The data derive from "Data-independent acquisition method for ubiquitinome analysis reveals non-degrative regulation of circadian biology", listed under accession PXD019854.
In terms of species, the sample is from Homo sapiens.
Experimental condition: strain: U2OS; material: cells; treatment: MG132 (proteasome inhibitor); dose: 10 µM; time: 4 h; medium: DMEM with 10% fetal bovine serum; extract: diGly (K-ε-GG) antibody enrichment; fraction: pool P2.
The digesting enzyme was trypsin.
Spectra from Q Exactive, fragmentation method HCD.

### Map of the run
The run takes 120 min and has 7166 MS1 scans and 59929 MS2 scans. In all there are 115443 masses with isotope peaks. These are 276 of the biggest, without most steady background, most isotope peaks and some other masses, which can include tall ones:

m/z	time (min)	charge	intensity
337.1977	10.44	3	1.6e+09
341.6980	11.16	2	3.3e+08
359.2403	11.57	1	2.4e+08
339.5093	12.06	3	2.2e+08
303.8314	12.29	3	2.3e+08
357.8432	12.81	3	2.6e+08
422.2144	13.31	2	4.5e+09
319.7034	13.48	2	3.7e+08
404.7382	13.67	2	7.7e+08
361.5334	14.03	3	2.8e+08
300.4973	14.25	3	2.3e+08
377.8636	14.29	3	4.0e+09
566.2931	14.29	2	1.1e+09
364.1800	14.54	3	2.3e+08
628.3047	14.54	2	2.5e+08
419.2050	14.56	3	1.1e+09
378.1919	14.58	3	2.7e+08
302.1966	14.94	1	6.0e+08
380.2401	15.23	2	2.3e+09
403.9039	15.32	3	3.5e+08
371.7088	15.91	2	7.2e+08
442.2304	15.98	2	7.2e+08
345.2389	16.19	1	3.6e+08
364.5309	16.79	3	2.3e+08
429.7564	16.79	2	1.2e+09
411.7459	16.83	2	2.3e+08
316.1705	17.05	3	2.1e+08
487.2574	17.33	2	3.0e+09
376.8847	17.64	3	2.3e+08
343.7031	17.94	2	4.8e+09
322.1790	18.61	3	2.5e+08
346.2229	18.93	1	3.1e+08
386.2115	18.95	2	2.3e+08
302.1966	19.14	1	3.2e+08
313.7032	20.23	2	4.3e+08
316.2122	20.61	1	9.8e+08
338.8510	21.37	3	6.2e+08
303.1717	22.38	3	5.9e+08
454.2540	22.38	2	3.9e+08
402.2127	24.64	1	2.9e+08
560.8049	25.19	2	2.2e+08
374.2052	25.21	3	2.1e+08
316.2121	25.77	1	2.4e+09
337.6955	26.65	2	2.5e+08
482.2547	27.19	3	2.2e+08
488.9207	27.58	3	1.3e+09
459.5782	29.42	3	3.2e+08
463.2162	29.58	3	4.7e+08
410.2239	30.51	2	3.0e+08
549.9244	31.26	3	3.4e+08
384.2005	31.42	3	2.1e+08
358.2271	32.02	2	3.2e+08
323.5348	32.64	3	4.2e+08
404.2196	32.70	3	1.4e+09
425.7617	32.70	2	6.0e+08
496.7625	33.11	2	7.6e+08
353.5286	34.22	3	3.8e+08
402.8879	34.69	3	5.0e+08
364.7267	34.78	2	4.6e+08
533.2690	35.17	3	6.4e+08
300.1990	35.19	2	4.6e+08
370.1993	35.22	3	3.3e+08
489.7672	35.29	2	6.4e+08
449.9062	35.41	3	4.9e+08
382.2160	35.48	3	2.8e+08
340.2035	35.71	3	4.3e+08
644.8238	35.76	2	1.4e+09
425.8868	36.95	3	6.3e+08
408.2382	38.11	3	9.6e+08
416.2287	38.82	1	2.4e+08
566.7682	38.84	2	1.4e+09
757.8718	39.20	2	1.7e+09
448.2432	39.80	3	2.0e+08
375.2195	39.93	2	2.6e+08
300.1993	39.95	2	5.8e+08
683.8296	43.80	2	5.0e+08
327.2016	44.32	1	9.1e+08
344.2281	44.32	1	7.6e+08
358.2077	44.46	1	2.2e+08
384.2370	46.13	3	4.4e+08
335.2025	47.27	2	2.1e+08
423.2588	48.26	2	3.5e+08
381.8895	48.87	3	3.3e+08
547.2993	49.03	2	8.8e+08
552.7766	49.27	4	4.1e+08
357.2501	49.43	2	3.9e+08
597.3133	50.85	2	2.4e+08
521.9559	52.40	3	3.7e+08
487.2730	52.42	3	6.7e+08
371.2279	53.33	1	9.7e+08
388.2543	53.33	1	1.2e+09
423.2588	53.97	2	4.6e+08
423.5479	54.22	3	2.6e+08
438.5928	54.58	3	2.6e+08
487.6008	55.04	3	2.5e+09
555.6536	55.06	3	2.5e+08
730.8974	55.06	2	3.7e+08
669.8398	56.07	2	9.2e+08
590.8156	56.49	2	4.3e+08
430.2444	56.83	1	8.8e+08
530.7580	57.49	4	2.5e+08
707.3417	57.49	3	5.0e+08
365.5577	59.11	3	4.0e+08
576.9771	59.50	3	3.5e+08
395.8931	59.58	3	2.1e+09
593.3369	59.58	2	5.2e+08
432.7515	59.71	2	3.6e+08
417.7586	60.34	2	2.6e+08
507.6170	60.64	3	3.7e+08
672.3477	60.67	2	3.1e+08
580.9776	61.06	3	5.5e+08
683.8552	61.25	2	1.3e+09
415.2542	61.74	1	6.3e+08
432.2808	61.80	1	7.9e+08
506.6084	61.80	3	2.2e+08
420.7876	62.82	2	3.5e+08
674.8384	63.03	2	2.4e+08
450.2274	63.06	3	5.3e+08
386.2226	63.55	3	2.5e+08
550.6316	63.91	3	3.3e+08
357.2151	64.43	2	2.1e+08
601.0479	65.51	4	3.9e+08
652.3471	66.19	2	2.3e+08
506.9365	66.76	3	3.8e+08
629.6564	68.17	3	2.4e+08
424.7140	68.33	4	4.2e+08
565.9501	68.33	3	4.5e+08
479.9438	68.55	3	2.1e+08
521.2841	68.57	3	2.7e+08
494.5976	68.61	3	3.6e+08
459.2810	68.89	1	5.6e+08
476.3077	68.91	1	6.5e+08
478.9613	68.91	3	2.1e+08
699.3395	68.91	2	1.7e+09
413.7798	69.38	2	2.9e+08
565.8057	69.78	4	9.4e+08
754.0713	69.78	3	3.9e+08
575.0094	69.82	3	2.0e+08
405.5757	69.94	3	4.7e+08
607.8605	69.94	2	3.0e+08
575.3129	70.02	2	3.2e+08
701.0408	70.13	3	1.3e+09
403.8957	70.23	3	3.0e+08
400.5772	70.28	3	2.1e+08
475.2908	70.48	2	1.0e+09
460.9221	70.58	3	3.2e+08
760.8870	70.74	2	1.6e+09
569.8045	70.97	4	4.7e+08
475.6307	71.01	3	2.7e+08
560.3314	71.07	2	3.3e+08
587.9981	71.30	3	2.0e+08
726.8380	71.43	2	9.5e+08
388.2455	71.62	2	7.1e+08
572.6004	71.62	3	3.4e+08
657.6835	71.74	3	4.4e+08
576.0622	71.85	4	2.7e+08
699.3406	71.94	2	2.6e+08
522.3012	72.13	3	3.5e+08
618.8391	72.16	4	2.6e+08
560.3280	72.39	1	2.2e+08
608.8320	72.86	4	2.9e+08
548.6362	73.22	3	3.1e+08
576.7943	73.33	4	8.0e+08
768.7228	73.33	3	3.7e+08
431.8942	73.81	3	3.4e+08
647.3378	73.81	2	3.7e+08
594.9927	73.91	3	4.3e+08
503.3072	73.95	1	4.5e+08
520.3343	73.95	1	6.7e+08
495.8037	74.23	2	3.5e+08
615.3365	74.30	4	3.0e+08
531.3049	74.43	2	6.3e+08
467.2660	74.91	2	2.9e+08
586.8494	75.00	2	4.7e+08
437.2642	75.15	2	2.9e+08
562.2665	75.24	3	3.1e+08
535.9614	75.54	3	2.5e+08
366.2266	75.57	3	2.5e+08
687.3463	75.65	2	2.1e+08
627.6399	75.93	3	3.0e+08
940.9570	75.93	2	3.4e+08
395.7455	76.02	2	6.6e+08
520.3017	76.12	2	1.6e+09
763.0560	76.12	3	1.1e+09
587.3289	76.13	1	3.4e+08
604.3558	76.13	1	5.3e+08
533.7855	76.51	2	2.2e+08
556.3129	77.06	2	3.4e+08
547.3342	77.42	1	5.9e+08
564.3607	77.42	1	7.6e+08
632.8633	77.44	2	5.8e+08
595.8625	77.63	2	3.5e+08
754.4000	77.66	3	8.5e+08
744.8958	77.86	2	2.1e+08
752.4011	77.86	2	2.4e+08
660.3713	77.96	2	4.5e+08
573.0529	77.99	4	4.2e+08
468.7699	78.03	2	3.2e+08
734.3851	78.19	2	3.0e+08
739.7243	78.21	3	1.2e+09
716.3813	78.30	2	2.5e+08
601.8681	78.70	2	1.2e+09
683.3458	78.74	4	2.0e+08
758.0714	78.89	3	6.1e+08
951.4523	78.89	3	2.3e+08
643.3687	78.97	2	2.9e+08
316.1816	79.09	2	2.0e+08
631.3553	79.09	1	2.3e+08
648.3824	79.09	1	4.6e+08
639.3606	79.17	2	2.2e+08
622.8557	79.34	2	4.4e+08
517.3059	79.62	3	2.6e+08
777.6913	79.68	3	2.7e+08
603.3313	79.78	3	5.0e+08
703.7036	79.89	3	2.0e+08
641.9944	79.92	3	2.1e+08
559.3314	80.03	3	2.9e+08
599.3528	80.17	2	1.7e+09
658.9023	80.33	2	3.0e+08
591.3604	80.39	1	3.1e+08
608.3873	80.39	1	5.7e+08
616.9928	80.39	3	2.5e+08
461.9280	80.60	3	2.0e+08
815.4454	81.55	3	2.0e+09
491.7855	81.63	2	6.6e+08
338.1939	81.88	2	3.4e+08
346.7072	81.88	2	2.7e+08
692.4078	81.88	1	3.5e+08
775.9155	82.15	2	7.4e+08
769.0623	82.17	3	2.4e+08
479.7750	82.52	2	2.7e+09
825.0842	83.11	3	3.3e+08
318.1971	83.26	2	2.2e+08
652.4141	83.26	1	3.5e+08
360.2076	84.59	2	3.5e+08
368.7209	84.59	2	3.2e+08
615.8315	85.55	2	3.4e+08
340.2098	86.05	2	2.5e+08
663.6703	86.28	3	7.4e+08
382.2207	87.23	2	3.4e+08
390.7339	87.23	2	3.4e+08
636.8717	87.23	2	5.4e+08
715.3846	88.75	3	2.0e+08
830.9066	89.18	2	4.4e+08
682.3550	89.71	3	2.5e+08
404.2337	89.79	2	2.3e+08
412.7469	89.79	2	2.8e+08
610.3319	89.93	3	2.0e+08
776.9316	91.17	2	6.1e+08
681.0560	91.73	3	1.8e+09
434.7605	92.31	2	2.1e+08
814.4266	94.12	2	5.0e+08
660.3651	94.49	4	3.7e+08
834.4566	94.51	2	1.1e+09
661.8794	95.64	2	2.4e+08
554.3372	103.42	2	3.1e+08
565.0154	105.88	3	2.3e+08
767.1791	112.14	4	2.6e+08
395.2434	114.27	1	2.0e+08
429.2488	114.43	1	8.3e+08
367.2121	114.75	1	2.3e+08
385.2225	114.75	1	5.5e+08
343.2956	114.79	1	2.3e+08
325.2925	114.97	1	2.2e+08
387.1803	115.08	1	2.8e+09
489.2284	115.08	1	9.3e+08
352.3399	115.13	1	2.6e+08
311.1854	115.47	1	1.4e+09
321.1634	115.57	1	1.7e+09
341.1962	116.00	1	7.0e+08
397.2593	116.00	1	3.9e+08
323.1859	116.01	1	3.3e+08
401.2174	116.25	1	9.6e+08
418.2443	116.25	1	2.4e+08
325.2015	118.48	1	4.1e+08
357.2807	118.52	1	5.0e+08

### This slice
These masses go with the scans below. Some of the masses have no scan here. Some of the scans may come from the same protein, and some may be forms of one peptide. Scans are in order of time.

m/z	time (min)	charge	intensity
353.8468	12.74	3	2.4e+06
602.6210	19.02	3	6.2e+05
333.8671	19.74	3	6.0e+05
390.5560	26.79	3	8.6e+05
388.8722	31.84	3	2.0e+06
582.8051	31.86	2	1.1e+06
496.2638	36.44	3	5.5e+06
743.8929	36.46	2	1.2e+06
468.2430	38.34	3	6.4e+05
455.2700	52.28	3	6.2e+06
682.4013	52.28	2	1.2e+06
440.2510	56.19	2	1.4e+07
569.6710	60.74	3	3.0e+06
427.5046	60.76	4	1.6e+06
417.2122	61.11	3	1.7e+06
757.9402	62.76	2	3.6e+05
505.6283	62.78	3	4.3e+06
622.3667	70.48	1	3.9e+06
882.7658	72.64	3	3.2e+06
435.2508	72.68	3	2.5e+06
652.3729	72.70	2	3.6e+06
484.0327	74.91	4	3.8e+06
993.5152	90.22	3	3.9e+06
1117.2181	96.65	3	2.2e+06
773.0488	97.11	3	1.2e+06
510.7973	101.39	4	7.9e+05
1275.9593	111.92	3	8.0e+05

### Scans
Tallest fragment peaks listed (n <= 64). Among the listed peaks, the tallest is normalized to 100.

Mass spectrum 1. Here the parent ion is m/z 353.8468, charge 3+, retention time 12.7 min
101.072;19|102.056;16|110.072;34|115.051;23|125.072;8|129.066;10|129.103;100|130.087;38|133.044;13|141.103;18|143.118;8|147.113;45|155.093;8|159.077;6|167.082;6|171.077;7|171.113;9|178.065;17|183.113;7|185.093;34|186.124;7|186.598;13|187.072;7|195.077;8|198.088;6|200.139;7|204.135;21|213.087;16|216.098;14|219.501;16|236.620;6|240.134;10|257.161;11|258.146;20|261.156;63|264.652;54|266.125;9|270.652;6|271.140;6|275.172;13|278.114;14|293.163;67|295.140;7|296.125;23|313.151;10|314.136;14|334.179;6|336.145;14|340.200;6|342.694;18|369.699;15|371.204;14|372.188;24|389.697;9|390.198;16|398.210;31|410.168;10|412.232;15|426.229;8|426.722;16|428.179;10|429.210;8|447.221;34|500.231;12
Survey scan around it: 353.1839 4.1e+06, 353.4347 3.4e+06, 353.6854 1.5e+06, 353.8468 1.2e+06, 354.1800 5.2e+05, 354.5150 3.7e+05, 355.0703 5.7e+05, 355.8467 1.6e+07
Assigned peaks: 147.113 = y(1) +K, 204.135 = y(2) +G, 261.156 = y(3) +G, 390.198 = y(4) +E, 447.221 = y(5) +G, 340.200 = b(2) +PK(gg), 500.231 = b(3) +C(cam), 129.103 = y(1)-18, 130.087 = y(1)-17, 186.124 = y(2)-18, 372.188 = y(4)-18, 186.598 = y(4)-18^2+, 429.210 = y(5)-18, 102.056 = imm E, 133.044 = imm C(cam)
Likeliest peptide: PK(gg)C(cam)LGEGGK [0.99]
Protein: Midasin (MDN1, Q9NU22)

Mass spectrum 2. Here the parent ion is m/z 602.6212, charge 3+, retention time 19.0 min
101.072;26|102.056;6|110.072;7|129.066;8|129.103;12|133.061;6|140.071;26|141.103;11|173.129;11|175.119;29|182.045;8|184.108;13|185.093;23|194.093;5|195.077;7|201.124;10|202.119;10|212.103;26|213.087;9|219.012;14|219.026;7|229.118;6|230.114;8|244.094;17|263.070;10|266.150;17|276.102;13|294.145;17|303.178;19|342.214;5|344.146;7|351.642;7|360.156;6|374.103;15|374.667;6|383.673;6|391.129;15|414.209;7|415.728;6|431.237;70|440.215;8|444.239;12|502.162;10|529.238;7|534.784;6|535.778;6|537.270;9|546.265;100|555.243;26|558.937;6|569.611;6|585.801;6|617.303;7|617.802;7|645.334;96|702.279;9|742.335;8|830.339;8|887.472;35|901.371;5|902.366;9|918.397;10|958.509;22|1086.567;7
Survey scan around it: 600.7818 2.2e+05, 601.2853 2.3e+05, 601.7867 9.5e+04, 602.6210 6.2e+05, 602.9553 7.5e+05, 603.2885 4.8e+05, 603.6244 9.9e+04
Assigned peaks: 175.119 = y(1) +R, 303.178 = y(2) +Q, 431.237 = y(3) +Q, 546.265 = y(4) +D, 645.334 = y(5) +V, 887.472 = y(6) +K(gg), 444.239 = y(6)^2+, 958.509 = y(7) +A, 1086.567 = y(8) +Q, 617.303 = y(9)^2+ +M(ox), 230.114 = b(2) +QT, 414.209 = y(3)-17, 529.238 = y(4)-17, 534.784 = y(8)-18^2+, 212.103 = b(2)-18, 213.087 = b(2)-17, 440.215 = b(4)-18, 555.243 = b(5)-18, 702.279 = b(6)-18, 830.339 = b(7)-18, 901.371 = b(8)-18, 902.366 = b(8)-17, 101.072 = a(1), 202.119 = a(2), 173.129 = int TV-28, 201.124 = int TV, 229.118 = int VE, 244.094 = int DQ, 263.070 = int DM(ox), 276.102 = int M(ox)Q, 342.214 = int K(gg)V, 344.146 = int VED, 391.129 = int DM(ox)Q, 102.056 = imm E, 617.802 = y(9)^2+ isotope
Likeliest peptide: QTVEDM(ox)QAK(gg)VDQQR [0.99]
Protein: TBC1 domain family member 31 (TBC1D31, Q96DN5)

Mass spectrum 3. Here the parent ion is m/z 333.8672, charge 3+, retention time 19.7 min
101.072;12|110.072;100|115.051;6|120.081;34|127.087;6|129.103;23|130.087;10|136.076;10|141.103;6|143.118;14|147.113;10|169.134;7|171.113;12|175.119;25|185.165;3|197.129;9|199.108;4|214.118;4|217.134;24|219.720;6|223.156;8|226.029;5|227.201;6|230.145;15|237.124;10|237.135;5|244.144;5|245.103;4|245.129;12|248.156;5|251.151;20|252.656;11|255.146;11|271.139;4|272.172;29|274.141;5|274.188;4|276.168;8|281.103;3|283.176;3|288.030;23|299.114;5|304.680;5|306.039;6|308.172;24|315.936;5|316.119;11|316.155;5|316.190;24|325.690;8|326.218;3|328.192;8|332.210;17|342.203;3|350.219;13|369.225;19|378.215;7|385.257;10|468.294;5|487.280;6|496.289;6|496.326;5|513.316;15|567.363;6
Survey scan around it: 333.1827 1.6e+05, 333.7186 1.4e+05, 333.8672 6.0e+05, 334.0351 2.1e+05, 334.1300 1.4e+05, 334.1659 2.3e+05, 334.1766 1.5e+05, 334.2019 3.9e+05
Assigned peaks: 175.119 = y(1) +R, 272.172 = y(2) +P, 385.257 = y(3) +I, 513.316 = y(4) +Q, 325.690 = y(5)^2+ +H, 251.151 = b(2) +HL, 350.219 = b(3) +V, 487.280 = b(4) +H, 244.144 = b(4)^2+, 308.172 = b(5)^2+ +Q, 255.146 = y(2)-17, 496.289 = y(4)-17, 332.210 = b(3)-18, 223.156 = a(2), 328.192 = parent-17^3+, 237.135 = int VH, 101.072 = imm Q, 110.072 = imm H
Likeliest peptide: HLVHQIPR [0.99]
Protein: Midasin (MDN1, Q9NU22)

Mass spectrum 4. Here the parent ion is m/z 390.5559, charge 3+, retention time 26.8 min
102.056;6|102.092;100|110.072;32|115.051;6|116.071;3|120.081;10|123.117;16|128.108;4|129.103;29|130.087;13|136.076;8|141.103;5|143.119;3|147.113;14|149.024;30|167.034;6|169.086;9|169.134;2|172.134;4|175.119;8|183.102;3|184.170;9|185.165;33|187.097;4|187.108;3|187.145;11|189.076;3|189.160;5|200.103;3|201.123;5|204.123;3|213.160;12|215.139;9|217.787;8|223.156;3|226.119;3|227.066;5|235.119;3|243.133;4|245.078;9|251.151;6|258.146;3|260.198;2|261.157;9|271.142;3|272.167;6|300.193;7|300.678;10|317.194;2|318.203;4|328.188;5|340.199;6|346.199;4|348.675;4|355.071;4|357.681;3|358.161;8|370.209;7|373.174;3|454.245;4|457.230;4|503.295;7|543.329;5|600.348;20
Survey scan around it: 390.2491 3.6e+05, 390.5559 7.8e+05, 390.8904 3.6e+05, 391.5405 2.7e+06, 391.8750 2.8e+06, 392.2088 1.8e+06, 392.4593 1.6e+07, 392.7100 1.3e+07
Assigned peaks: 147.113 = y(1) +K, 261.157 = y(2) +N, 503.295 = y(3) +K(gg), 600.348 = y(4) +P, 300.678 = y(4)^2+, 213.160 = b(2) +VI, 457.230 = b(4) +ED, 129.103 = y(1)-18, 130.087 = y(1)-17, 185.165 = a(2), 358.161 = int IED, 454.245 = int PK(gg)N, 102.056 = imm E
Likeliest peptide: VIEDLPK(gg)NK [0.99]
Protein: TBC1 domain family member 31 (TBC1D31, Q96DN5)

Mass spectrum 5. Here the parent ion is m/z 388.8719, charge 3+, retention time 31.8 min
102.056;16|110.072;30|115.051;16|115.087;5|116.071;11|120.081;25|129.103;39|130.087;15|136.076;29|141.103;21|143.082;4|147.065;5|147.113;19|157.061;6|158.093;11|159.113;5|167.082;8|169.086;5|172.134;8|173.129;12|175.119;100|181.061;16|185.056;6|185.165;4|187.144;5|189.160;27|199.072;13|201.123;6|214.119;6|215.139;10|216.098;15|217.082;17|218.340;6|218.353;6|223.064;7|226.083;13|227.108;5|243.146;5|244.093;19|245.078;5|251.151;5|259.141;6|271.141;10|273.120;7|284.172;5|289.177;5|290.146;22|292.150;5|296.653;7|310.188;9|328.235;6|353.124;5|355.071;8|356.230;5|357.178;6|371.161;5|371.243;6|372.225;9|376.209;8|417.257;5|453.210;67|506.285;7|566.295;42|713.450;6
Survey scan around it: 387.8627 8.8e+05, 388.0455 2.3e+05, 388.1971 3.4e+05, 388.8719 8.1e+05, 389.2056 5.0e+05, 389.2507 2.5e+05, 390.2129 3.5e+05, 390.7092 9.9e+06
Assigned peaks: 175.119 = y(1) +R, 290.146 = y(2) +D, 453.210 = y(3) +Y, 227.108 = y(3)^2+, 566.295 = y(4) +I, 244.093 = b(2) +NE, 357.178 = b(3) +L, 158.093 = y(1)-17, 273.120 = y(2)-17, 226.083 = b(2)-18, 216.098 = a(2), 102.056 = imm E, 136.076 = imm Y
Likeliest peptide: NELK(gg)IYDR [0.99]
Protein: Midasin (MDN1, Q9NU22)

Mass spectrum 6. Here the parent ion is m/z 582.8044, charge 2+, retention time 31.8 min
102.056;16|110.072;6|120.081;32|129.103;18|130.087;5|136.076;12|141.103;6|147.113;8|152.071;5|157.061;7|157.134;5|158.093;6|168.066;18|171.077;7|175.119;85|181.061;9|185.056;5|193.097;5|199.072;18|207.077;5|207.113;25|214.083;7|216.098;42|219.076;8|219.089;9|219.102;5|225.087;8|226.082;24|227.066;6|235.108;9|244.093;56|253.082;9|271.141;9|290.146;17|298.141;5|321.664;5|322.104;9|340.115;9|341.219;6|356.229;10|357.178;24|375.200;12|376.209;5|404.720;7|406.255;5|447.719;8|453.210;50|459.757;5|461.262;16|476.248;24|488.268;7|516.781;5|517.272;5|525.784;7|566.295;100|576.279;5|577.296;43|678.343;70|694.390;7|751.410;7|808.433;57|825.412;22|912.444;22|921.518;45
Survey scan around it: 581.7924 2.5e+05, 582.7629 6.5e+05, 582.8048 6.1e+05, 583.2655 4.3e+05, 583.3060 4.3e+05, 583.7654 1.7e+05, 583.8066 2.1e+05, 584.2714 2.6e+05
The same neutral mass as scan 5, at another charge and at about the same time. Shared peaks include that scan's b(2), b(3), y(1), y(2), y(3) and y(4).
Assigned peaks: 175.119 = y(1) +R, 290.146 = y(2) +D, 453.210 = y(3) +Y, 566.295 = y(4) +I, 808.433 = y(5) +K(gg), 404.720 = y(5)^2+, 921.518 = y(6) +L, 461.262 = y(6)^2+, 525.784 = y(7)^2+ +E, 244.093 = b(2) +NE, 357.178 = b(3) +L, 158.093 = y(1)-17, 516.781 = y(7)-18^2+, 517.272 = y(7)-17^2+, 226.082 = b(2)-18, 227.066 = b(2)-17, 694.390 = b(5)-18, 216.098 = a(2), 356.229 = int LK(gg), 102.056 = imm E, 136.076 = imm Y
Likeliest peptide: NELK(gg)IYDR [0.99]
Protein: Midasin (MDN1, Q9NU22)

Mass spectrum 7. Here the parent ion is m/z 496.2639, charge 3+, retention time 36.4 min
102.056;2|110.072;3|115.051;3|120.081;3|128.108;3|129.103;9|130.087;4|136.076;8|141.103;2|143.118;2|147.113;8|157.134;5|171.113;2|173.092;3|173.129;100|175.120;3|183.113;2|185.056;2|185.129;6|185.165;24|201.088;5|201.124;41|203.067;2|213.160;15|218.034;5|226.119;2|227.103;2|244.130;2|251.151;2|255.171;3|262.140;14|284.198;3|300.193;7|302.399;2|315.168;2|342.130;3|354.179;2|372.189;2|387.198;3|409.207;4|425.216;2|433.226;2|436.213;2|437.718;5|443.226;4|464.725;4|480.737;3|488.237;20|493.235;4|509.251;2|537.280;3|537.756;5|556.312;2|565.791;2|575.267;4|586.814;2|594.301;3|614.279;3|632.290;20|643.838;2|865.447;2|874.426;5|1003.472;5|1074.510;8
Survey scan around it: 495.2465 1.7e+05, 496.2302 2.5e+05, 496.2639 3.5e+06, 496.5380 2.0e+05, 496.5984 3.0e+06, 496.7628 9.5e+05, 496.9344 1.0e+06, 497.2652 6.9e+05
Assigned peaks: 147.113 = y(1) +K, 262.140 = y(2) +D, 488.237 = y(4) +PE, 575.267 = y(5) +S, 632.290 = y(6) +G, 874.426 = y(7) +K(gg), 437.718 = y(7)^2+, 1003.472 = y(8) +E, 1074.510 = y(9) +A, 537.756 = y(9)^2+, 594.301 = y(10)^2+ +L, 643.838 = y(11)^2+ +V, 201.124 = b(2) +SL, 300.193 = b(3) +V, 129.103 = y(1)-18, 130.087 = y(1)-17, 244.130 = y(2)-18, 614.279 = y(6)-18, 493.235 = y(8)-18^2+, 183.113 = b(2)-18, 173.129 = a(2), 157.134 = int LA-28, 173.092 = int AE-28, 185.129 = int LA, 185.165 = int LV-28, 201.088 = int AE, 213.160 = int LV, 227.103 = int PE, 284.198 = int VLA, 342.130 = int PED, 354.179 = int EK(gg)-18, 372.189 = int EK(gg), 387.198 = int K(gg)GS, 425.216 = int AEK(gg)-18, 443.226 = int AEK(gg), 556.312 = int LAEK(gg), 102.056 = imm E
Likeliest peptide: SLVLAEK(gg)GSPEDK [0.99]
Protein: Midasin (MDN1, Q9NU22)

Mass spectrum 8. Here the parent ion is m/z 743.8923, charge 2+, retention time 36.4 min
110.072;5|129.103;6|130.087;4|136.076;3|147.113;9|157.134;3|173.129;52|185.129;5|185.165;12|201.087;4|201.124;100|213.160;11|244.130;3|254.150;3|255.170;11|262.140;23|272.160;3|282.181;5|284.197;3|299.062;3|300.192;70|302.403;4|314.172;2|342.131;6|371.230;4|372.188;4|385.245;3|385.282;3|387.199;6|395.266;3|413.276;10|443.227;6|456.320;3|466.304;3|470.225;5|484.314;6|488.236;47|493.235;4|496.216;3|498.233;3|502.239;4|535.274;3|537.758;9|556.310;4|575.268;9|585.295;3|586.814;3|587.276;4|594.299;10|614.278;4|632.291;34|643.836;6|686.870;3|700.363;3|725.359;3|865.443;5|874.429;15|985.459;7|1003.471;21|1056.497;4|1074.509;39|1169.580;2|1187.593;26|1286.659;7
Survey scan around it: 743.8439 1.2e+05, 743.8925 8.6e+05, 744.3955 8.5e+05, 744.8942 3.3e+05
Same neutral mass as scan 7, at another charge and at about the same time. Shared peaks include that scan's y(5), y(6), y(7), y(8), y(9), y(9)^2+, y(10)^2+ and y(11)^2+.
Assigned peaks: 147.113 = y(1) +K, 262.140 = y(2) +D, 488.236 = y(4) +PE, 575.268 = y(5) +S, 632.291 = y(6) +G, 874.429 = y(7) +K(gg), 1003.471 = y(8) +E, 502.239 = y(8)^2+, 1074.509 = y(9) +A, 537.758 = y(9)^2+, 1187.593 = y(10) +L, 594.299 = y(10)^2+, 1286.659 = y(11) +V, 643.836 = y(11)^2+, 201.124 = b(2) +SL, 300.192 = b(3) +V, 413.276 = b(4) +L, 484.314 = b(5) +A, 129.103 = y(1)-18, 130.087 = y(1)-17, 244.130 = y(2)-18, 470.225 = y(4)-18, 614.278 = y(6)-18, 985.459 = y(8)-18, 493.235 = y(8)-18^2+, 1056.497 = y(9)-18, 1169.580 = y(10)-18, 585.295 = y(10)-18^2+, 282.181 = b(3)-18, 395.266 = b(4)-18, 466.304 = b(5)-18, 173.129 = a(2), 385.282 = a(4), 456.320 = a(5), 157.134 = int LA-28, 185.129 = int LA, 185.165 = int LV-28, 201.087 = int AE, 213.160 = int LV, 284.197 = int VLA, 314.172 = int LAE, 342.131 = int PED, 372.188 = int EK(gg), 387.199 = int K(gg)GS, 443.227 = int AEK(gg), 556.310 = int LAEK(gg)
Likeliest peptide: SLVLAEK(gg)GSPEDK [0.99]
Protein: Midasin (MDN1, Q9NU22)

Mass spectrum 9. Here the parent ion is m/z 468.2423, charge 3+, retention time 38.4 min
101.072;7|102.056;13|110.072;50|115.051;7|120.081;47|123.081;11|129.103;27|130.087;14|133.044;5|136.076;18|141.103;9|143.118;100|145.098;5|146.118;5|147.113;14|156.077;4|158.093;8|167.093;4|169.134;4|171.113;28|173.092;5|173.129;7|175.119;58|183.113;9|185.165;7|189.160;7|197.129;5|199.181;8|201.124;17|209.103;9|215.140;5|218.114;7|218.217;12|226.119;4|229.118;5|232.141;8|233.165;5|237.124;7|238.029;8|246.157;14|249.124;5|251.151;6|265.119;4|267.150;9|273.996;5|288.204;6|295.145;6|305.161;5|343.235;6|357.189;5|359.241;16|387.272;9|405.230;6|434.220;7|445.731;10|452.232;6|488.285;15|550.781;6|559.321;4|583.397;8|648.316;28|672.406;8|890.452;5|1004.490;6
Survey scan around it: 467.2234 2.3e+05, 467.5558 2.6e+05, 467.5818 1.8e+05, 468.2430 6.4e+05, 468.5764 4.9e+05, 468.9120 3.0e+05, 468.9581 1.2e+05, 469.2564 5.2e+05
Assigned peaks: 175.119 = y(1) +R, 246.157 = y(2) +A, 359.241 = y(3) +I, 488.285 = y(4) +E, 648.316 = y(5) +C(cam), 890.452 = y(6) +K(gg), 445.731 = y(6)^2+, 1004.490 = y(7) +N, 171.113 = b(2) +GL, 158.093 = y(1)-17, 143.118 = a(2), 102.056 = imm E, 133.044 = imm C(cam)
Likeliest peptide: GLEVNK(gg)C(cam)EIAR [0.99]
Protein: Coronin-1A (CORO1A, P31146)

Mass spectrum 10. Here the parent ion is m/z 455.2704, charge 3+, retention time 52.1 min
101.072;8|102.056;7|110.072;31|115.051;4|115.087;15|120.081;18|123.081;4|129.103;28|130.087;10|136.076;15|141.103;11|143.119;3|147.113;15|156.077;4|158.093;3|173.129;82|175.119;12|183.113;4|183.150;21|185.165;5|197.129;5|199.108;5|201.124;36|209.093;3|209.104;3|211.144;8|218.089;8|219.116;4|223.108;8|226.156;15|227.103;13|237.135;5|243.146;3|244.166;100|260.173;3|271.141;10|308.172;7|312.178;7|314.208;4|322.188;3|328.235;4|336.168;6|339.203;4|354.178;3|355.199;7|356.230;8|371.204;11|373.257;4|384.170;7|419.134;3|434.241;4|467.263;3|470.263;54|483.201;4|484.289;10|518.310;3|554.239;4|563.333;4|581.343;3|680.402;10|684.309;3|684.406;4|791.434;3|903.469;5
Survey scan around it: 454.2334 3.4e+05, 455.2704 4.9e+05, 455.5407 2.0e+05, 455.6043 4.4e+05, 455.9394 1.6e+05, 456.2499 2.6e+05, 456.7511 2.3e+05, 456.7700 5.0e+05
Assigned peaks: 147.113 = y(1) +K, 244.166 = y(2) +P, 470.263 = y(4) +PE, 680.402 = y(6) +PI, 201.124 = b(2) +SL, 314.208 = b(3) +L, 684.406 = b(5) +K(gg)Q, 129.103 = y(1)-18, 130.087 = y(1)-17, 226.156 = y(2)-18, 355.199 = y(3)-18, 791.434 = y(7)-17, 183.113 = b(2)-18, 173.129 = a(2), 183.150 = int PI-28, 199.108 = int PE-28, 209.093 = int PE-18, 211.144 = int PI, 227.103 = int PE, 328.235 = int LK(gg)-28, 339.203 = int QPI, 356.230 = int LK(gg), 371.204 = int K(gg)Q, 484.289 = int LK(gg)Q, 581.343 = int LK(gg)QP, 101.072 = imm Q, 102.056 = imm E
Likeliest peptide: SLLK(gg)QPIPEPK [0.99]
Protein: Midasin (MDN1, Q9NU22)

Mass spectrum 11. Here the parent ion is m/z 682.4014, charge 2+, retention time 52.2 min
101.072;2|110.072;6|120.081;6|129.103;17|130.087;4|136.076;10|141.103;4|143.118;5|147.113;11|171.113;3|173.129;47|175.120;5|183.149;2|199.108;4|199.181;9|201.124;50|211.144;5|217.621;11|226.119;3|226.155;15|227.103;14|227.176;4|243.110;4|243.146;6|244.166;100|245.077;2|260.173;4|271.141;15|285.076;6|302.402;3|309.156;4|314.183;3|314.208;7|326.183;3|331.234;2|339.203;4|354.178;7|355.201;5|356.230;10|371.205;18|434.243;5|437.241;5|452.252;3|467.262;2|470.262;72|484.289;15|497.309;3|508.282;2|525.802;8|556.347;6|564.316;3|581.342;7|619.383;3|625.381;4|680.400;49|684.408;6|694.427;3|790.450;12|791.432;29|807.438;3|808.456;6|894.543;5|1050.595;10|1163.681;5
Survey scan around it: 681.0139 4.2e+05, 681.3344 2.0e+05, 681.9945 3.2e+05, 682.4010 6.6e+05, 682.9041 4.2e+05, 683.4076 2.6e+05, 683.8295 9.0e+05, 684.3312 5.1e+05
Same neutral mass as scan 10, at another charge and at about the same time. The peaks in common include that scan's b(2), b(3), b(5), y(1), y(2), y(4) and y(6).
Assigned peaks: 147.113 = y(1) +K, 244.166 = y(2) +P, 470.262 = y(4) +PE, 680.400 = y(6) +PI, 808.456 = y(7) +Q, 1050.595 = y(8) +K(gg), 525.802 = y(8)^2+, 1163.681 = y(9) +L, 201.124 = b(2) +SL, 314.208 = b(3) +L, 556.347 = b(4) +K(gg), 684.408 = b(5) +Q, 894.543 = b(7) +PI, 129.103 = y(1)-18, 130.087 = y(1)-17, 226.155 = y(2)-18, 355.201 = y(3)-18, 452.252 = y(4)-18, 790.450 = y(7)-18, 791.432 = y(7)-17, 173.129 = a(2), 183.149 = int PI-28, 199.108 = int PE-28, 199.181 = int LL-28, 211.144 = int PI, 226.119 = int QP, 227.103 = int PE, 227.176 = int LL, 339.203 = int QPI, 356.230 = int LK(gg), 371.205 = int K(gg)Q, 437.241 = int PIPE, 484.289 = int LK(gg)Q, 581.342 = int LK(gg)QP, 101.072 = imm Q
Likeliest peptide: SLLK(gg)QPIPEPK [0.99]
Protein: Midasin (MDN1, Q9NU22)

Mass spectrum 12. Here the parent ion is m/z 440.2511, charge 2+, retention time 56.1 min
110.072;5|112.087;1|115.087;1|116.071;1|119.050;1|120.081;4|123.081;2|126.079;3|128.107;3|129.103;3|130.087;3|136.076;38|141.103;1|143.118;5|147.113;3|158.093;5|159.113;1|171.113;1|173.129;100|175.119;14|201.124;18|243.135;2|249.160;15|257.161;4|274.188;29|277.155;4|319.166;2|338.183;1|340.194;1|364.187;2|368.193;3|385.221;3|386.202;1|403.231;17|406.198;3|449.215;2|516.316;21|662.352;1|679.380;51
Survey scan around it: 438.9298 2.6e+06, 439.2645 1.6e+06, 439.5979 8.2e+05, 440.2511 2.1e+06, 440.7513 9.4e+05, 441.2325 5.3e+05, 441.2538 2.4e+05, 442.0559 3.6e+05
Assigned peaks: 175.119 = y(1) +R, 274.188 = y(2) +V, 403.231 = y(3) +E, 516.316 = y(4) +I, 679.380 = y(5) +Y, 340.194 = y(5)^2+, 201.124 = b(2) +SL, 364.187 = b(3) +Y, 158.093 = y(1)-17, 257.161 = y(2)-17, 385.221 = y(3)-18, 386.202 = y(3)-17, 662.352 = y(5)-17, 173.129 = a(2), 243.135 = int IE, 249.160 = int LY-28, 277.155 = int LY, 406.198 = int YIE, 112.087 = imm R-17, 136.076 = imm Y
Likeliest peptide: SLYIEVR [0.95]
Protein: DNA replication complex GINS protein PSF1 (GINS1, Q14691)

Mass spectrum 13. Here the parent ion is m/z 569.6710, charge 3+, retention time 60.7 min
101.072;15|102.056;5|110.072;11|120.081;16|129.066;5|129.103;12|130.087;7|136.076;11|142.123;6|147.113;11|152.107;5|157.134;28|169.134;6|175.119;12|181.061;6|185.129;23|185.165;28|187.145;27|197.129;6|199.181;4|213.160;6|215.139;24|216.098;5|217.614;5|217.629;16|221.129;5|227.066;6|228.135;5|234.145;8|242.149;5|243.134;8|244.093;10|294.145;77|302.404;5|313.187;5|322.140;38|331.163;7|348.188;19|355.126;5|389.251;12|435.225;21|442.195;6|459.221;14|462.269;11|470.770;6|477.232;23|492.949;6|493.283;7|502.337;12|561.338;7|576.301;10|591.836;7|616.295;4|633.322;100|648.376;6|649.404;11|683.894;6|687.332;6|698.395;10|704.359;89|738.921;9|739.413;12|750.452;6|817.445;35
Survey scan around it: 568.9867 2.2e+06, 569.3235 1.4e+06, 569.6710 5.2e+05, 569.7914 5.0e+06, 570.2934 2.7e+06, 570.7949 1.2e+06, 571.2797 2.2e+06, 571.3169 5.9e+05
Assigned peaks: 175.119 = y(1) +R, 462.269 = y(4) +SSL, 561.338 = y(5) +V, 698.395 = y(6) +H, 470.770 = y(7)^2+ +K(gg), 591.836 = y(9)^2+ +LE, 648.376 = y(10)^2+ +L, 683.894 = y(11)^2+ +A, 213.160 = b(2) +LV, 738.921 = y(12)-18^2+, 739.413 = y(12)-17^2+, 185.165 = a(2), 101.072 = imm Q, 102.056 = imm E, 110.072 = imm H
Likeliest peptide: LVQALLEK(gg)HVSSLR [0.90]
Protein: Midasin (MDN1, Q9NU22)

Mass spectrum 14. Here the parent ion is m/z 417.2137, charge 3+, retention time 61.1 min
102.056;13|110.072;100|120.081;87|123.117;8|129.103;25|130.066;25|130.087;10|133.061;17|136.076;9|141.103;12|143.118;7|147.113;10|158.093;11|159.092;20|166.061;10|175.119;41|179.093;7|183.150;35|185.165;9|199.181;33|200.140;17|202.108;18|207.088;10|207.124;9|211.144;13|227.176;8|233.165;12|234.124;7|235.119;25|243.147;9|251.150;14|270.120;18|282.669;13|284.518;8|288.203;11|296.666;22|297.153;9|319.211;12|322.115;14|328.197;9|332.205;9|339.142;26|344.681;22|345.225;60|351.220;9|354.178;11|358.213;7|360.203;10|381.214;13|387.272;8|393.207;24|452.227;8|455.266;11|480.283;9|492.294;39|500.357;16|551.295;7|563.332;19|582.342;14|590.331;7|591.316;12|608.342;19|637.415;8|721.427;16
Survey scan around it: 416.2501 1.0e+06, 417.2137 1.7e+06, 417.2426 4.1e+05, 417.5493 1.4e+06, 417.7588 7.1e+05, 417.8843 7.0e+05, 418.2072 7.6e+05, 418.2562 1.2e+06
Assigned peaks: 175.119 = y(1) +R, 288.203 = y(2) +L, 345.225 = y(3) +G, 492.294 = y(4) +F, 563.332 = y(5) +A, 158.093 = y(1)-17, 328.197 = y(3)-17, 354.178 = b(2)-18, 102.056 = a(1), 120.081 = imm F, 159.092 = imm W
Likeliest peptide: EK(gg)WEAFGLR [0.90]
Protein: Midasin (MDN1, Q9NU22)

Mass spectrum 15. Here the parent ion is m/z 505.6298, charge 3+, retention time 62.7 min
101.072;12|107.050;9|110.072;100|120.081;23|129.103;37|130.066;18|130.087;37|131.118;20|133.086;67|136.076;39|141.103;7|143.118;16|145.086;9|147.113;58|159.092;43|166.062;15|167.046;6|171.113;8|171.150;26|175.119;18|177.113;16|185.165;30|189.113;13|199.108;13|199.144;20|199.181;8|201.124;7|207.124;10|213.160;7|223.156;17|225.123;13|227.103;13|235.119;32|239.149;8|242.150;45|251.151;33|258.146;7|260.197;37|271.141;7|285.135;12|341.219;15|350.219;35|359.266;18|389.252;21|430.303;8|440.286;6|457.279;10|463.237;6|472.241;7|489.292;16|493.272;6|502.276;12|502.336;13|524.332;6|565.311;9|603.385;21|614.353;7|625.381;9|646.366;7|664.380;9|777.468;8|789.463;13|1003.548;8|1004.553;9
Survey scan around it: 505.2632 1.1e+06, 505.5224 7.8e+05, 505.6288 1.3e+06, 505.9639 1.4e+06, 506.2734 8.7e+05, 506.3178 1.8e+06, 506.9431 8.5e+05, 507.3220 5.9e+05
Assigned peaks: 147.113 = y(1) +K, 389.252 = y(2) +K(gg), 502.336 = y(3) +L, 603.385 = y(4) +T, 789.463 = y(5) +W, 1004.553 = y(7) +SQ, 242.150 = b(2) +LQ, 341.219 = b(3) +V, 440.286 = b(4) +V, 129.103 = y(1)-18, 130.087 = y(1)-17, 225.123 = b(2)-17, 258.146 = int VAS, 457.279 = int TLK(gg), 101.072 = imm Q, 159.092 = imm W
Likeliest peptide: LQVVASQWTLK(gg)K [0.99]
Protein: Midasin (MDN1, Q9NU22)

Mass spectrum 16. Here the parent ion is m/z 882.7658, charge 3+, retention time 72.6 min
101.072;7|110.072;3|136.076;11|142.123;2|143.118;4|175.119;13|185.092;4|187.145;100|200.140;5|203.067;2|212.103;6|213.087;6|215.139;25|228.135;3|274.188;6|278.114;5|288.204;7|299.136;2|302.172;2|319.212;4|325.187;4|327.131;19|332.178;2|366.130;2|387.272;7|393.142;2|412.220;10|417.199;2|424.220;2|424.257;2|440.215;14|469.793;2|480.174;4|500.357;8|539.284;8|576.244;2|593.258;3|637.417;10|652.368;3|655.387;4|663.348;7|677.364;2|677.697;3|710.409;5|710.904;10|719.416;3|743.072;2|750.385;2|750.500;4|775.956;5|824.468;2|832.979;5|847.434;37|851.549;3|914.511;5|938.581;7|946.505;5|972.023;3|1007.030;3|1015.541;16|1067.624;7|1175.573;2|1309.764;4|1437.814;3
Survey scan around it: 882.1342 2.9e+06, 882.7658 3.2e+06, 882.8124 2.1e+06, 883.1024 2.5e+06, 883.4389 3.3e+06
Assigned peaks: 175.119 = y(1) +R, 274.188 = y(2) +V, 663.348 = y(5) +PYE, 332.178 = y(5)^2+, 750.385 = y(6) +S, 847.434 = y(7) +P, 424.220 = y(7)^2+, 946.505 = y(8) +V, 1175.573 = y(10) +ND, 213.087 = b(2) +DP, 327.131 = b(3) +N, 440.215 = b(4) +I, 539.284 = b(5) +V, 652.368 = b(6) +I, 185.092 = a(2), 299.136 = a(3), 412.220 = a(4), 325.187 = int PNI, 424.257 = int PNIV, 576.244 = int AK(gg)M(ox)D, 136.076 = imm Y
Likeliest peptide: DPNIVIAK(gg)M(ox)DATANDVPSPYEVR at M+1 [0.90]; or DPNIVIAK(gg)M(ox)DATAN(deam)DVPSPYEVR [0.10]
Protein: Protein disulfide-isomerase A3 (PDIA3, P30101)

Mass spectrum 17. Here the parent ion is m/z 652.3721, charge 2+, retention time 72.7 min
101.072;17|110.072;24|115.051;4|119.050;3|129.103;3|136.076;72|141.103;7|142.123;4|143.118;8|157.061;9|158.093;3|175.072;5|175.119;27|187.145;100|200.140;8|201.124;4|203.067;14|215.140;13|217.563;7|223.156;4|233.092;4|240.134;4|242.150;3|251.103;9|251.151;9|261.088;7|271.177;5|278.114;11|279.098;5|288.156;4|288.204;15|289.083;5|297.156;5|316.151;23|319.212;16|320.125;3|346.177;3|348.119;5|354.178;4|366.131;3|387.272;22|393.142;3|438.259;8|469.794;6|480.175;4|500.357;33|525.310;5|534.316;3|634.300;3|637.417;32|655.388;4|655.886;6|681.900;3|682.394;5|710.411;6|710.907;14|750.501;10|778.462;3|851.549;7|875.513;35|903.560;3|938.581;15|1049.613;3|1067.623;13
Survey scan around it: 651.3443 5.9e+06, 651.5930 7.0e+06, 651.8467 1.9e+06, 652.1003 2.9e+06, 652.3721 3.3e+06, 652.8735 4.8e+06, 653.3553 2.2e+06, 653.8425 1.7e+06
Assigned peaks: 175.119 = y(1) +R, 778.462 = y(5), 875.513 = y(6) +P, 438.259 = y(6)^2+, 203.067 = b(2) +SD, 316.151 = b(3) +L, 158.093 = y(1)-17, 175.072 = a(2), 288.156 = a(3)
Likeliest peptide: SDLIPTIK(gg)FR [0.95]
Protein: DNA replication complex GINS protein PSF1 (GINS1, Q14691)

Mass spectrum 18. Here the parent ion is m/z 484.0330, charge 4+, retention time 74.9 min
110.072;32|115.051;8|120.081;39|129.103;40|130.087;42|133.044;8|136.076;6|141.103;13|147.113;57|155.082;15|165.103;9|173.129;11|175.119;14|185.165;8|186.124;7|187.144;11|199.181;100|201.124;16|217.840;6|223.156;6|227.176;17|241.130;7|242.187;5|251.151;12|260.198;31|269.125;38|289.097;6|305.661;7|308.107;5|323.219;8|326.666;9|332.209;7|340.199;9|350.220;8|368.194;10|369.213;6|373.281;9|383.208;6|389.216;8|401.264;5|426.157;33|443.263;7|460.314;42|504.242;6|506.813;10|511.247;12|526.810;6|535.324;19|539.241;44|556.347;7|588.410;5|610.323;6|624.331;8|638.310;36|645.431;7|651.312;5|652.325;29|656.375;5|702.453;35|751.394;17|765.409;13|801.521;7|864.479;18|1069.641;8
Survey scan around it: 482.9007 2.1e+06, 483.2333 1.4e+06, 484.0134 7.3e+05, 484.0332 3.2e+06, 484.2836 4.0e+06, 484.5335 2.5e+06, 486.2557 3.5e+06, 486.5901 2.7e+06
Assigned peaks: 147.113 = y(1) +K, 260.198 = y(2) +L, 373.281 = y(3) +L, 187.144 = y(3)^2+, 460.314 = y(4) +S, 702.453 = y(5) +K(gg), 801.521 = y(6) +V, 401.264 = y(6)^2+, 1069.641 = y(9) +PGN, 535.324 = y(9)^2+, 227.176 = b(2) +LI, 652.325 = b(5) +C(cam)QH, 326.666 = b(5)^2+, 765.409 = b(6) +I, 383.208 = b(6)^2+, 864.479 = b(7) +V, 129.103 = y(1)-18, 130.087 = y(1)-17, 242.187 = y(2)-18, 526.810 = y(9)-17^2+, 199.181 = a(2), 624.331 = a(5), 155.082 = int PG, 173.129 = int SL-28, 201.124 = int SL, 223.156 = int HI-28, 251.151 = int HI, 269.125 = int PGN, 289.097 = int C(cam)Q, 350.220 = int HIV, 368.194 = int VPGN, 426.157 = int C(cam)QH, 443.263 = int K(gg)SL, 539.241 = int IC(cam)QH, 556.347 = int K(gg)SLL, 110.072 = imm H, 133.044 = imm C(cam)
Likeliest peptide: LIC(cam)QHIVPGNVK(gg)SLLK [0.99]
Protein: Midasin (MDN1, Q9NU22)

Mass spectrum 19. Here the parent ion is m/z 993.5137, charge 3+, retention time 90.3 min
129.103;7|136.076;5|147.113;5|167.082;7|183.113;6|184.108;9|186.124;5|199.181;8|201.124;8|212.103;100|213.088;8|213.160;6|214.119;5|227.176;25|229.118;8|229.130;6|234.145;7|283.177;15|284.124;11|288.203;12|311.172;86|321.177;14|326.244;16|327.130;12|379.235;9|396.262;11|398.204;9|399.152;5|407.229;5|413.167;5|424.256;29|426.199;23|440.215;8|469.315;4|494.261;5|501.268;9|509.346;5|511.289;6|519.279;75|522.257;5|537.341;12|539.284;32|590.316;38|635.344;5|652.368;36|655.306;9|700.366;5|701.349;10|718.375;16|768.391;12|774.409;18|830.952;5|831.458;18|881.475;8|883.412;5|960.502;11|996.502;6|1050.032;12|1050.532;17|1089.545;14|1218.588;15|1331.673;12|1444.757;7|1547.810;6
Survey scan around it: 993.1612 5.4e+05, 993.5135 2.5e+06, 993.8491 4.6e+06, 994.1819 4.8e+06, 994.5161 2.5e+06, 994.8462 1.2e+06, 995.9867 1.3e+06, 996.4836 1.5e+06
Assigned peaks: 147.113 = y(1) +K, 234.145 = y(2) +S, 321.177 = y(3) +S, 519.279 = y(5) +PT, 590.316 = y(6) +A, 718.375 = y(7) +Q, 831.458 = y(8) +I, 960.502 = y(9) +E, 1089.545 = y(10) +E, 1218.588 = y(11) +E, 1331.673 = y(12) +L, 1444.757 = y(13) +L, 1050.032 = y(18)^2+, 229.118 = b(2) +ID, 440.215 = b(4) +PN, 539.284 = b(5) +V, 652.368 = b(6) +L, 129.103 = y(1)-18, 501.268 = y(5)-18, 700.366 = y(7)-18, 701.349 = y(7)-17, 407.229 = y(8)-18^2+, 522.257 = b(5)-17, 635.344 = b(6)-17, 201.124 = a(2), 511.289 = a(5), 184.108 = int PN-28, 186.124 = int NV-28, 199.181 = int LL-28, 212.103 = int PN, 213.088 = int DP, 213.160 = int VL, 214.119 = int NV, 227.176 = int LL, 284.124 = int DPA, 311.172 = int PNV, 326.244 = int VLL, 327.130 = int DPN, 398.204 = int QAPT, 399.152 = int DPAD, 413.167 = int PADE, 424.256 = int PNVL, 426.199 = int DPNV, 469.315 = int K(gg)LL, 537.341 = int PNVLL, 655.306 = int PADEK(gg), 768.391 = int PADEK(gg)L, 1050.532 = y(18)^2+ isotope
Likeliest peptide: IDPNVLLDPADEK(gg)LLEEEIQAPTSSK [0.99]
Protein: RNA polymerase II-associated factor 1 homolog (PAF1, Q8N7H5)

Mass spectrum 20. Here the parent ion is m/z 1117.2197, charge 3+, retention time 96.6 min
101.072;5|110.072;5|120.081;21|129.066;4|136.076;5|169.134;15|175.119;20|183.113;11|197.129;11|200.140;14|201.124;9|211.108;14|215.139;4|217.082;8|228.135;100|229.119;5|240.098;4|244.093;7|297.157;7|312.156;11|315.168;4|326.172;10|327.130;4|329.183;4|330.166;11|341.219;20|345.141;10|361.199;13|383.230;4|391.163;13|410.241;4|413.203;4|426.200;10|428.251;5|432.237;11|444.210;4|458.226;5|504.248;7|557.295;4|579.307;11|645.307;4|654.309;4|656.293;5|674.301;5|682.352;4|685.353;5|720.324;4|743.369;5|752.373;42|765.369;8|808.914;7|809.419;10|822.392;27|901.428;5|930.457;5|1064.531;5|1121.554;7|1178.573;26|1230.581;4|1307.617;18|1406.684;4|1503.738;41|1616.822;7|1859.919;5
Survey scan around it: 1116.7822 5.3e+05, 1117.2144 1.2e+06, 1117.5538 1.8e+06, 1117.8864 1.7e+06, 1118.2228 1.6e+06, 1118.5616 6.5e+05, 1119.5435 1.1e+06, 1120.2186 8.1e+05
Assigned peaks: 175.119 = y(1) +R, 361.199 = y(2) +W, 432.237 = y(3) +A, 579.307 = y(4) +F, 765.369 = y(6) +GE, 822.392 = y(7) +G, 1064.531 = y(8) +K(gg), 1121.554 = y(9) +G, 1178.573 = y(10) +G, 1307.617 = y(11) +E, 654.309 = y(11)^2+, 1406.684 = y(12) +V, 1503.738 = y(13) +P, 752.373 = y(13)^2+, 1616.822 = y(14) +L, 808.914 = y(14)^2+, 1859.919 = y(17) +GAD, 930.457 = y(17)^2+, 228.135 = b(2) +IN, 341.219 = b(3) +L, 428.251 = b(4) +S, 557.295 = b(5) +E, 685.353 = b(6) +Q, 901.428 = b(8) +TD, 1230.581 = b(11) +ITD, 645.307 = y(11)-18^2+, 743.369 = y(13)-18^2+, 211.108 = b(2)-17, 410.241 = b(4)-18, 200.140 = a(2), 129.066 = int GA, 169.134 = int PV-28, 183.113 = int LS-18, 197.129 = int PV, 201.124 = int LS, 215.139 = int IT, 217.082 = int SE, 229.119 = int DI, 244.093 = int GAD, 297.157 = int NLS-18, 312.156 = int LSE-18, 315.168 = int NLS, 326.172 = int DLP, 327.130 = int SEQ-18, 330.166 = int LSE, 345.141 = int SEQ, 391.163 = int FGAD, 444.210 = int NLSE, 458.226 = int LSEQ, 682.352 = int PVEGGK(gg), 101.072 = imm Q, 120.081 = imm F, 809.419 = y(14)^2+ isotope
Likeliest peptide: INLSEQTDITDLFGADLPVEGGK(gg)GGEFAWR [0.99]
Protein: Midasin (MDN1, Q9NU22)

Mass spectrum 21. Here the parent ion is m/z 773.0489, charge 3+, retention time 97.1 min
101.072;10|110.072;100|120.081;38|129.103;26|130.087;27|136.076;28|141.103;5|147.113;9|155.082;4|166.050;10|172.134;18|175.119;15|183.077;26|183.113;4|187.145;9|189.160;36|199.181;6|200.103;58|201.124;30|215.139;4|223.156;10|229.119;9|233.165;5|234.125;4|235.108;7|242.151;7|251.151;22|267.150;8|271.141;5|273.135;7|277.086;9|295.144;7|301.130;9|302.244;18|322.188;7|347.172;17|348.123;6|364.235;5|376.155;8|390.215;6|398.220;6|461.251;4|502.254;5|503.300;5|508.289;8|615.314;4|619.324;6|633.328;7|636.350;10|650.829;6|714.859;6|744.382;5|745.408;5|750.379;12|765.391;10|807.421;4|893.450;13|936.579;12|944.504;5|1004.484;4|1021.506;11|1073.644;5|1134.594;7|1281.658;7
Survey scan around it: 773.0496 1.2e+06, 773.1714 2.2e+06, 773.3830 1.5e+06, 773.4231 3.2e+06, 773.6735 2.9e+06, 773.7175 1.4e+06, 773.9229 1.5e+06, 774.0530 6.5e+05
Assigned peaks: 175.119 = y(1) +R, 322.188 = y(2) +F, 508.289 = y(4) +SV, 636.350 = y(5) +Q, 765.391 = y(6) +E, 893.450 = y(7) +Q, 1021.506 = y(8) +Q, 1134.594 = y(9) +L, 1281.658 = y(10) +F, 229.119 = b(2) +DL, 376.155 = b(3) +M(ox), 619.324 = y(5)-17, 1004.484 = y(8)-17, 502.254 = y(8)-18^2+, 201.124 = a(2), 348.123 = int M(ox)EA, 461.251 = int AFK(gg), 503.300 = int K(gg)FL, 101.072 = imm Q, 120.081 = imm F
Likeliest peptide: DLM(ox)EAAFK(gg)FLQQEQSVFR [0.99]
Protein: Midasin (MDN1, Q9NU22)

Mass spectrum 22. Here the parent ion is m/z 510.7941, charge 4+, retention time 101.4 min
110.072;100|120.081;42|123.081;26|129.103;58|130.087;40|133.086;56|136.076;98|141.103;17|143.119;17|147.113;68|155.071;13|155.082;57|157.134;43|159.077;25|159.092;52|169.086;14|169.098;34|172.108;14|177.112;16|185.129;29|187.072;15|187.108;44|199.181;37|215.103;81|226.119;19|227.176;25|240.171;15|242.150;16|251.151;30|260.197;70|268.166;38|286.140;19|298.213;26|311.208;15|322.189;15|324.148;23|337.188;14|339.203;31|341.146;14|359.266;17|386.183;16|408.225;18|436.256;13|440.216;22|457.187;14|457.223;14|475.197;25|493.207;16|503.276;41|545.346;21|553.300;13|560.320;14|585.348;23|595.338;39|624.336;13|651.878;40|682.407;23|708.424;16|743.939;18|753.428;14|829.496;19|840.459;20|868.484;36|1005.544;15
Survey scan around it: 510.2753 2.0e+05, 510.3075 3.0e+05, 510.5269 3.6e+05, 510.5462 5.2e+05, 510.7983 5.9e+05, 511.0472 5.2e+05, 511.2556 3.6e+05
Assigned peaks: 147.113 = y(1) +K, 260.197 = y(2) +L, 359.266 = y(3) +V, 545.346 = y(4) +W, 682.407 = y(5) +H, 868.484 = y(6) +W, 1005.544 = y(7) +H, 503.276 = y(7)^2+, 595.338 = y(9)^2+ +AL, 651.878 = y(10)^2+ +L, 708.424 = y(11)^2+ +L, 743.939 = y(12)^2+ +A, 585.348 = y(15)^3+ +PGL, 215.103 = b(2) +VD, 286.140 = b(3) +A, 440.216 = b(5) +PG, 553.300 = b(6) +L, 624.336 = b(7) +A, 129.103 = y(1)-18, 130.087 = y(1)-17, 187.108 = a(2), 141.103 = int AP-28, 155.082 = int PG, 157.134 = int LA-28, 159.077 = int DA-28, 169.098 = int AP, 185.129 = int LA, 187.072 = int DA, 199.181 = int LL-28, 226.119 = int APG, 227.176 = int LL, 242.150 = int GLA, 251.151 = int LH, 268.166 = int PGL, 298.213 = int LAL, 322.189 = int ALH, 324.148 = int HW, 339.203 = int APGL, 341.146 = int DAPG, 110.072 = imm H, 159.092 = imm W
Likeliest peptide: VDAPGLALLALHWHWVLK at M+1 [0.90]
Protein: Midasin (MDN1, Q9NU22)

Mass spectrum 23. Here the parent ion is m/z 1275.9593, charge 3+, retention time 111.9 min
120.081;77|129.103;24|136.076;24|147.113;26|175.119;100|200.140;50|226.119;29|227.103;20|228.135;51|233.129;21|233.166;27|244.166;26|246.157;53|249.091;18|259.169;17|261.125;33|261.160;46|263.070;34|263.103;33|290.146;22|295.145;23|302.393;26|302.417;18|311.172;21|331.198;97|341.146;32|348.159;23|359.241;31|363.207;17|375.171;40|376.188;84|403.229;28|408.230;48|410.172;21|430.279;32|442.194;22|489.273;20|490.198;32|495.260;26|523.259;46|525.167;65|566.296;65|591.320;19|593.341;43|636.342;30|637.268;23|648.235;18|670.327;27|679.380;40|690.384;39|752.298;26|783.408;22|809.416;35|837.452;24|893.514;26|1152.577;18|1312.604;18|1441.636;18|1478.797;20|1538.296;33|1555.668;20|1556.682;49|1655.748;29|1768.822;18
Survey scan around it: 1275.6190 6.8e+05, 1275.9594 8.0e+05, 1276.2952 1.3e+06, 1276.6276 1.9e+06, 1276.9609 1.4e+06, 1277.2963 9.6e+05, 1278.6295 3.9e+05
Assigned peaks: 175.119 = y(1) +R, 290.146 = y(2) +D, 403.229 = y(3) +L, 566.296 = y(4) +Y, 679.380 = y(5) +I, 893.514 = y(7) +TI, 1478.797 = y(12), 228.135 = b(2) +NL, 375.171 = b(3) +M(ox), 490.198 = b(4) +D, 637.268 = b(5) +F, 752.298 = b(6) +D, 311.172 = b(3)-64, 200.140 = a(2), 341.146 = int DPQ, 442.194 = int DPQT, 525.167 = int M(ox)DFD, 120.081 = imm F, 136.076 = imm Y
Likeliest peptide: NLM(ox)DFDPQTDQPDQLFALLESAANK(gg)TIIYLDR [0.90]
Protein: Midasin (MDN1, Q9NU22)

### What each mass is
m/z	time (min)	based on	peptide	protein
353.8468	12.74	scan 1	PK(gg)C(cam)LGEGGK	MDN1
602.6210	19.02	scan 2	QTVEDM(ox)QAK(gg)VDQQR	TBC1D31
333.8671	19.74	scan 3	HLVHQIPR	MDN1
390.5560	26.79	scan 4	VIEDLPK(gg)NK	TBC1D31
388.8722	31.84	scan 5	NELK(gg)IYDR	MDN1
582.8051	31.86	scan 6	NELK(gg)IYDR	MDN1
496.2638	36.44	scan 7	SLVLAEK(gg)GSPEDK	MDN1
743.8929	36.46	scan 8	SLVLAEK(gg)GSPEDK	MDN1
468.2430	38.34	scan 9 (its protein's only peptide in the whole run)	GLEVNK(gg)C(cam)EIAR	CORO1A (rests on one peptide)
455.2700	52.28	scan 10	SLLK(gg)QPIPEPK	MDN1
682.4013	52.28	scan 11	SLLK(gg)QPIPEPK	MDN1
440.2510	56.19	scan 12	SLYIEVR	GINS1
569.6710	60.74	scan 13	LVQALLEK(gg)HVSSLR	MDN1
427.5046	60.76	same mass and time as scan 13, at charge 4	LVQALLEK(gg)HVSSLR	MDN1
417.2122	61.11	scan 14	EK(gg)WEAFGLR	MDN1
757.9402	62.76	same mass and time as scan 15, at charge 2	LQVVASQWTLK(gg)K	MDN1
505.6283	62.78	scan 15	LQVVASQWTLK(gg)K	MDN1
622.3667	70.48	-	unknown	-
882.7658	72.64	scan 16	DPNIVIAK(gg)M(ox)DATANDVPSPYEVR at M+1	PDIA3
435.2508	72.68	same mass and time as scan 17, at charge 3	SDLIPTIK(gg)FR	GINS1
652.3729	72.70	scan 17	SDLIPTIK(gg)FR	GINS1
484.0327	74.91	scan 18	LIC(cam)QHIVPGNVK(gg)SLLK	MDN1
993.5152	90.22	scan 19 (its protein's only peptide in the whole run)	IDPNVLLDPADEK(gg)LLEEEIQAPTSSK	PAF1 (rests on one peptide)
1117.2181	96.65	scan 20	INLSEQTDITDLFGADLPVEGGK(gg)GGEFAWR	MDN1
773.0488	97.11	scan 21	DLM(ox)EAAFK(gg)FLQQEQSVFR	MDN1
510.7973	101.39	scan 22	VDAPGLALLALHWHWVLK at M+1	MDN1
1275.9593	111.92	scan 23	NLM(ox)DFDPQTDQPDQLFALLESAANK(gg)TIIYLDR	MDN1

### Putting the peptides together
- Scans 1, 3, 5, 6, 7, 8, 10, 11, 13, 14, 15, 18, 20, 21, 22 and 23: 13 peptides of Midasin (MDN1, Q9NU22). These scans cover residues 147-164, 791-799, 1009-1031, 1490-1502, 1684-1691, 1777-1806, 2156-2164, 2407-2420, 2609-2640, 2736-2761 and 2848-2859 of its 5596 residues.
- Scans 2 and 4: 2 peptides of TBC1 domain family member 31 (TBC1D31, Q96DN5). These scans cover residues 352-360 and 707-720 of its 1066 residues.
- Scans 12 and 17: 2 peptides of DNA replication complex GINS protein PSF1 (GINS1, Q14691). These scans cover residues 56-65 and 145-151 of its 196 residues.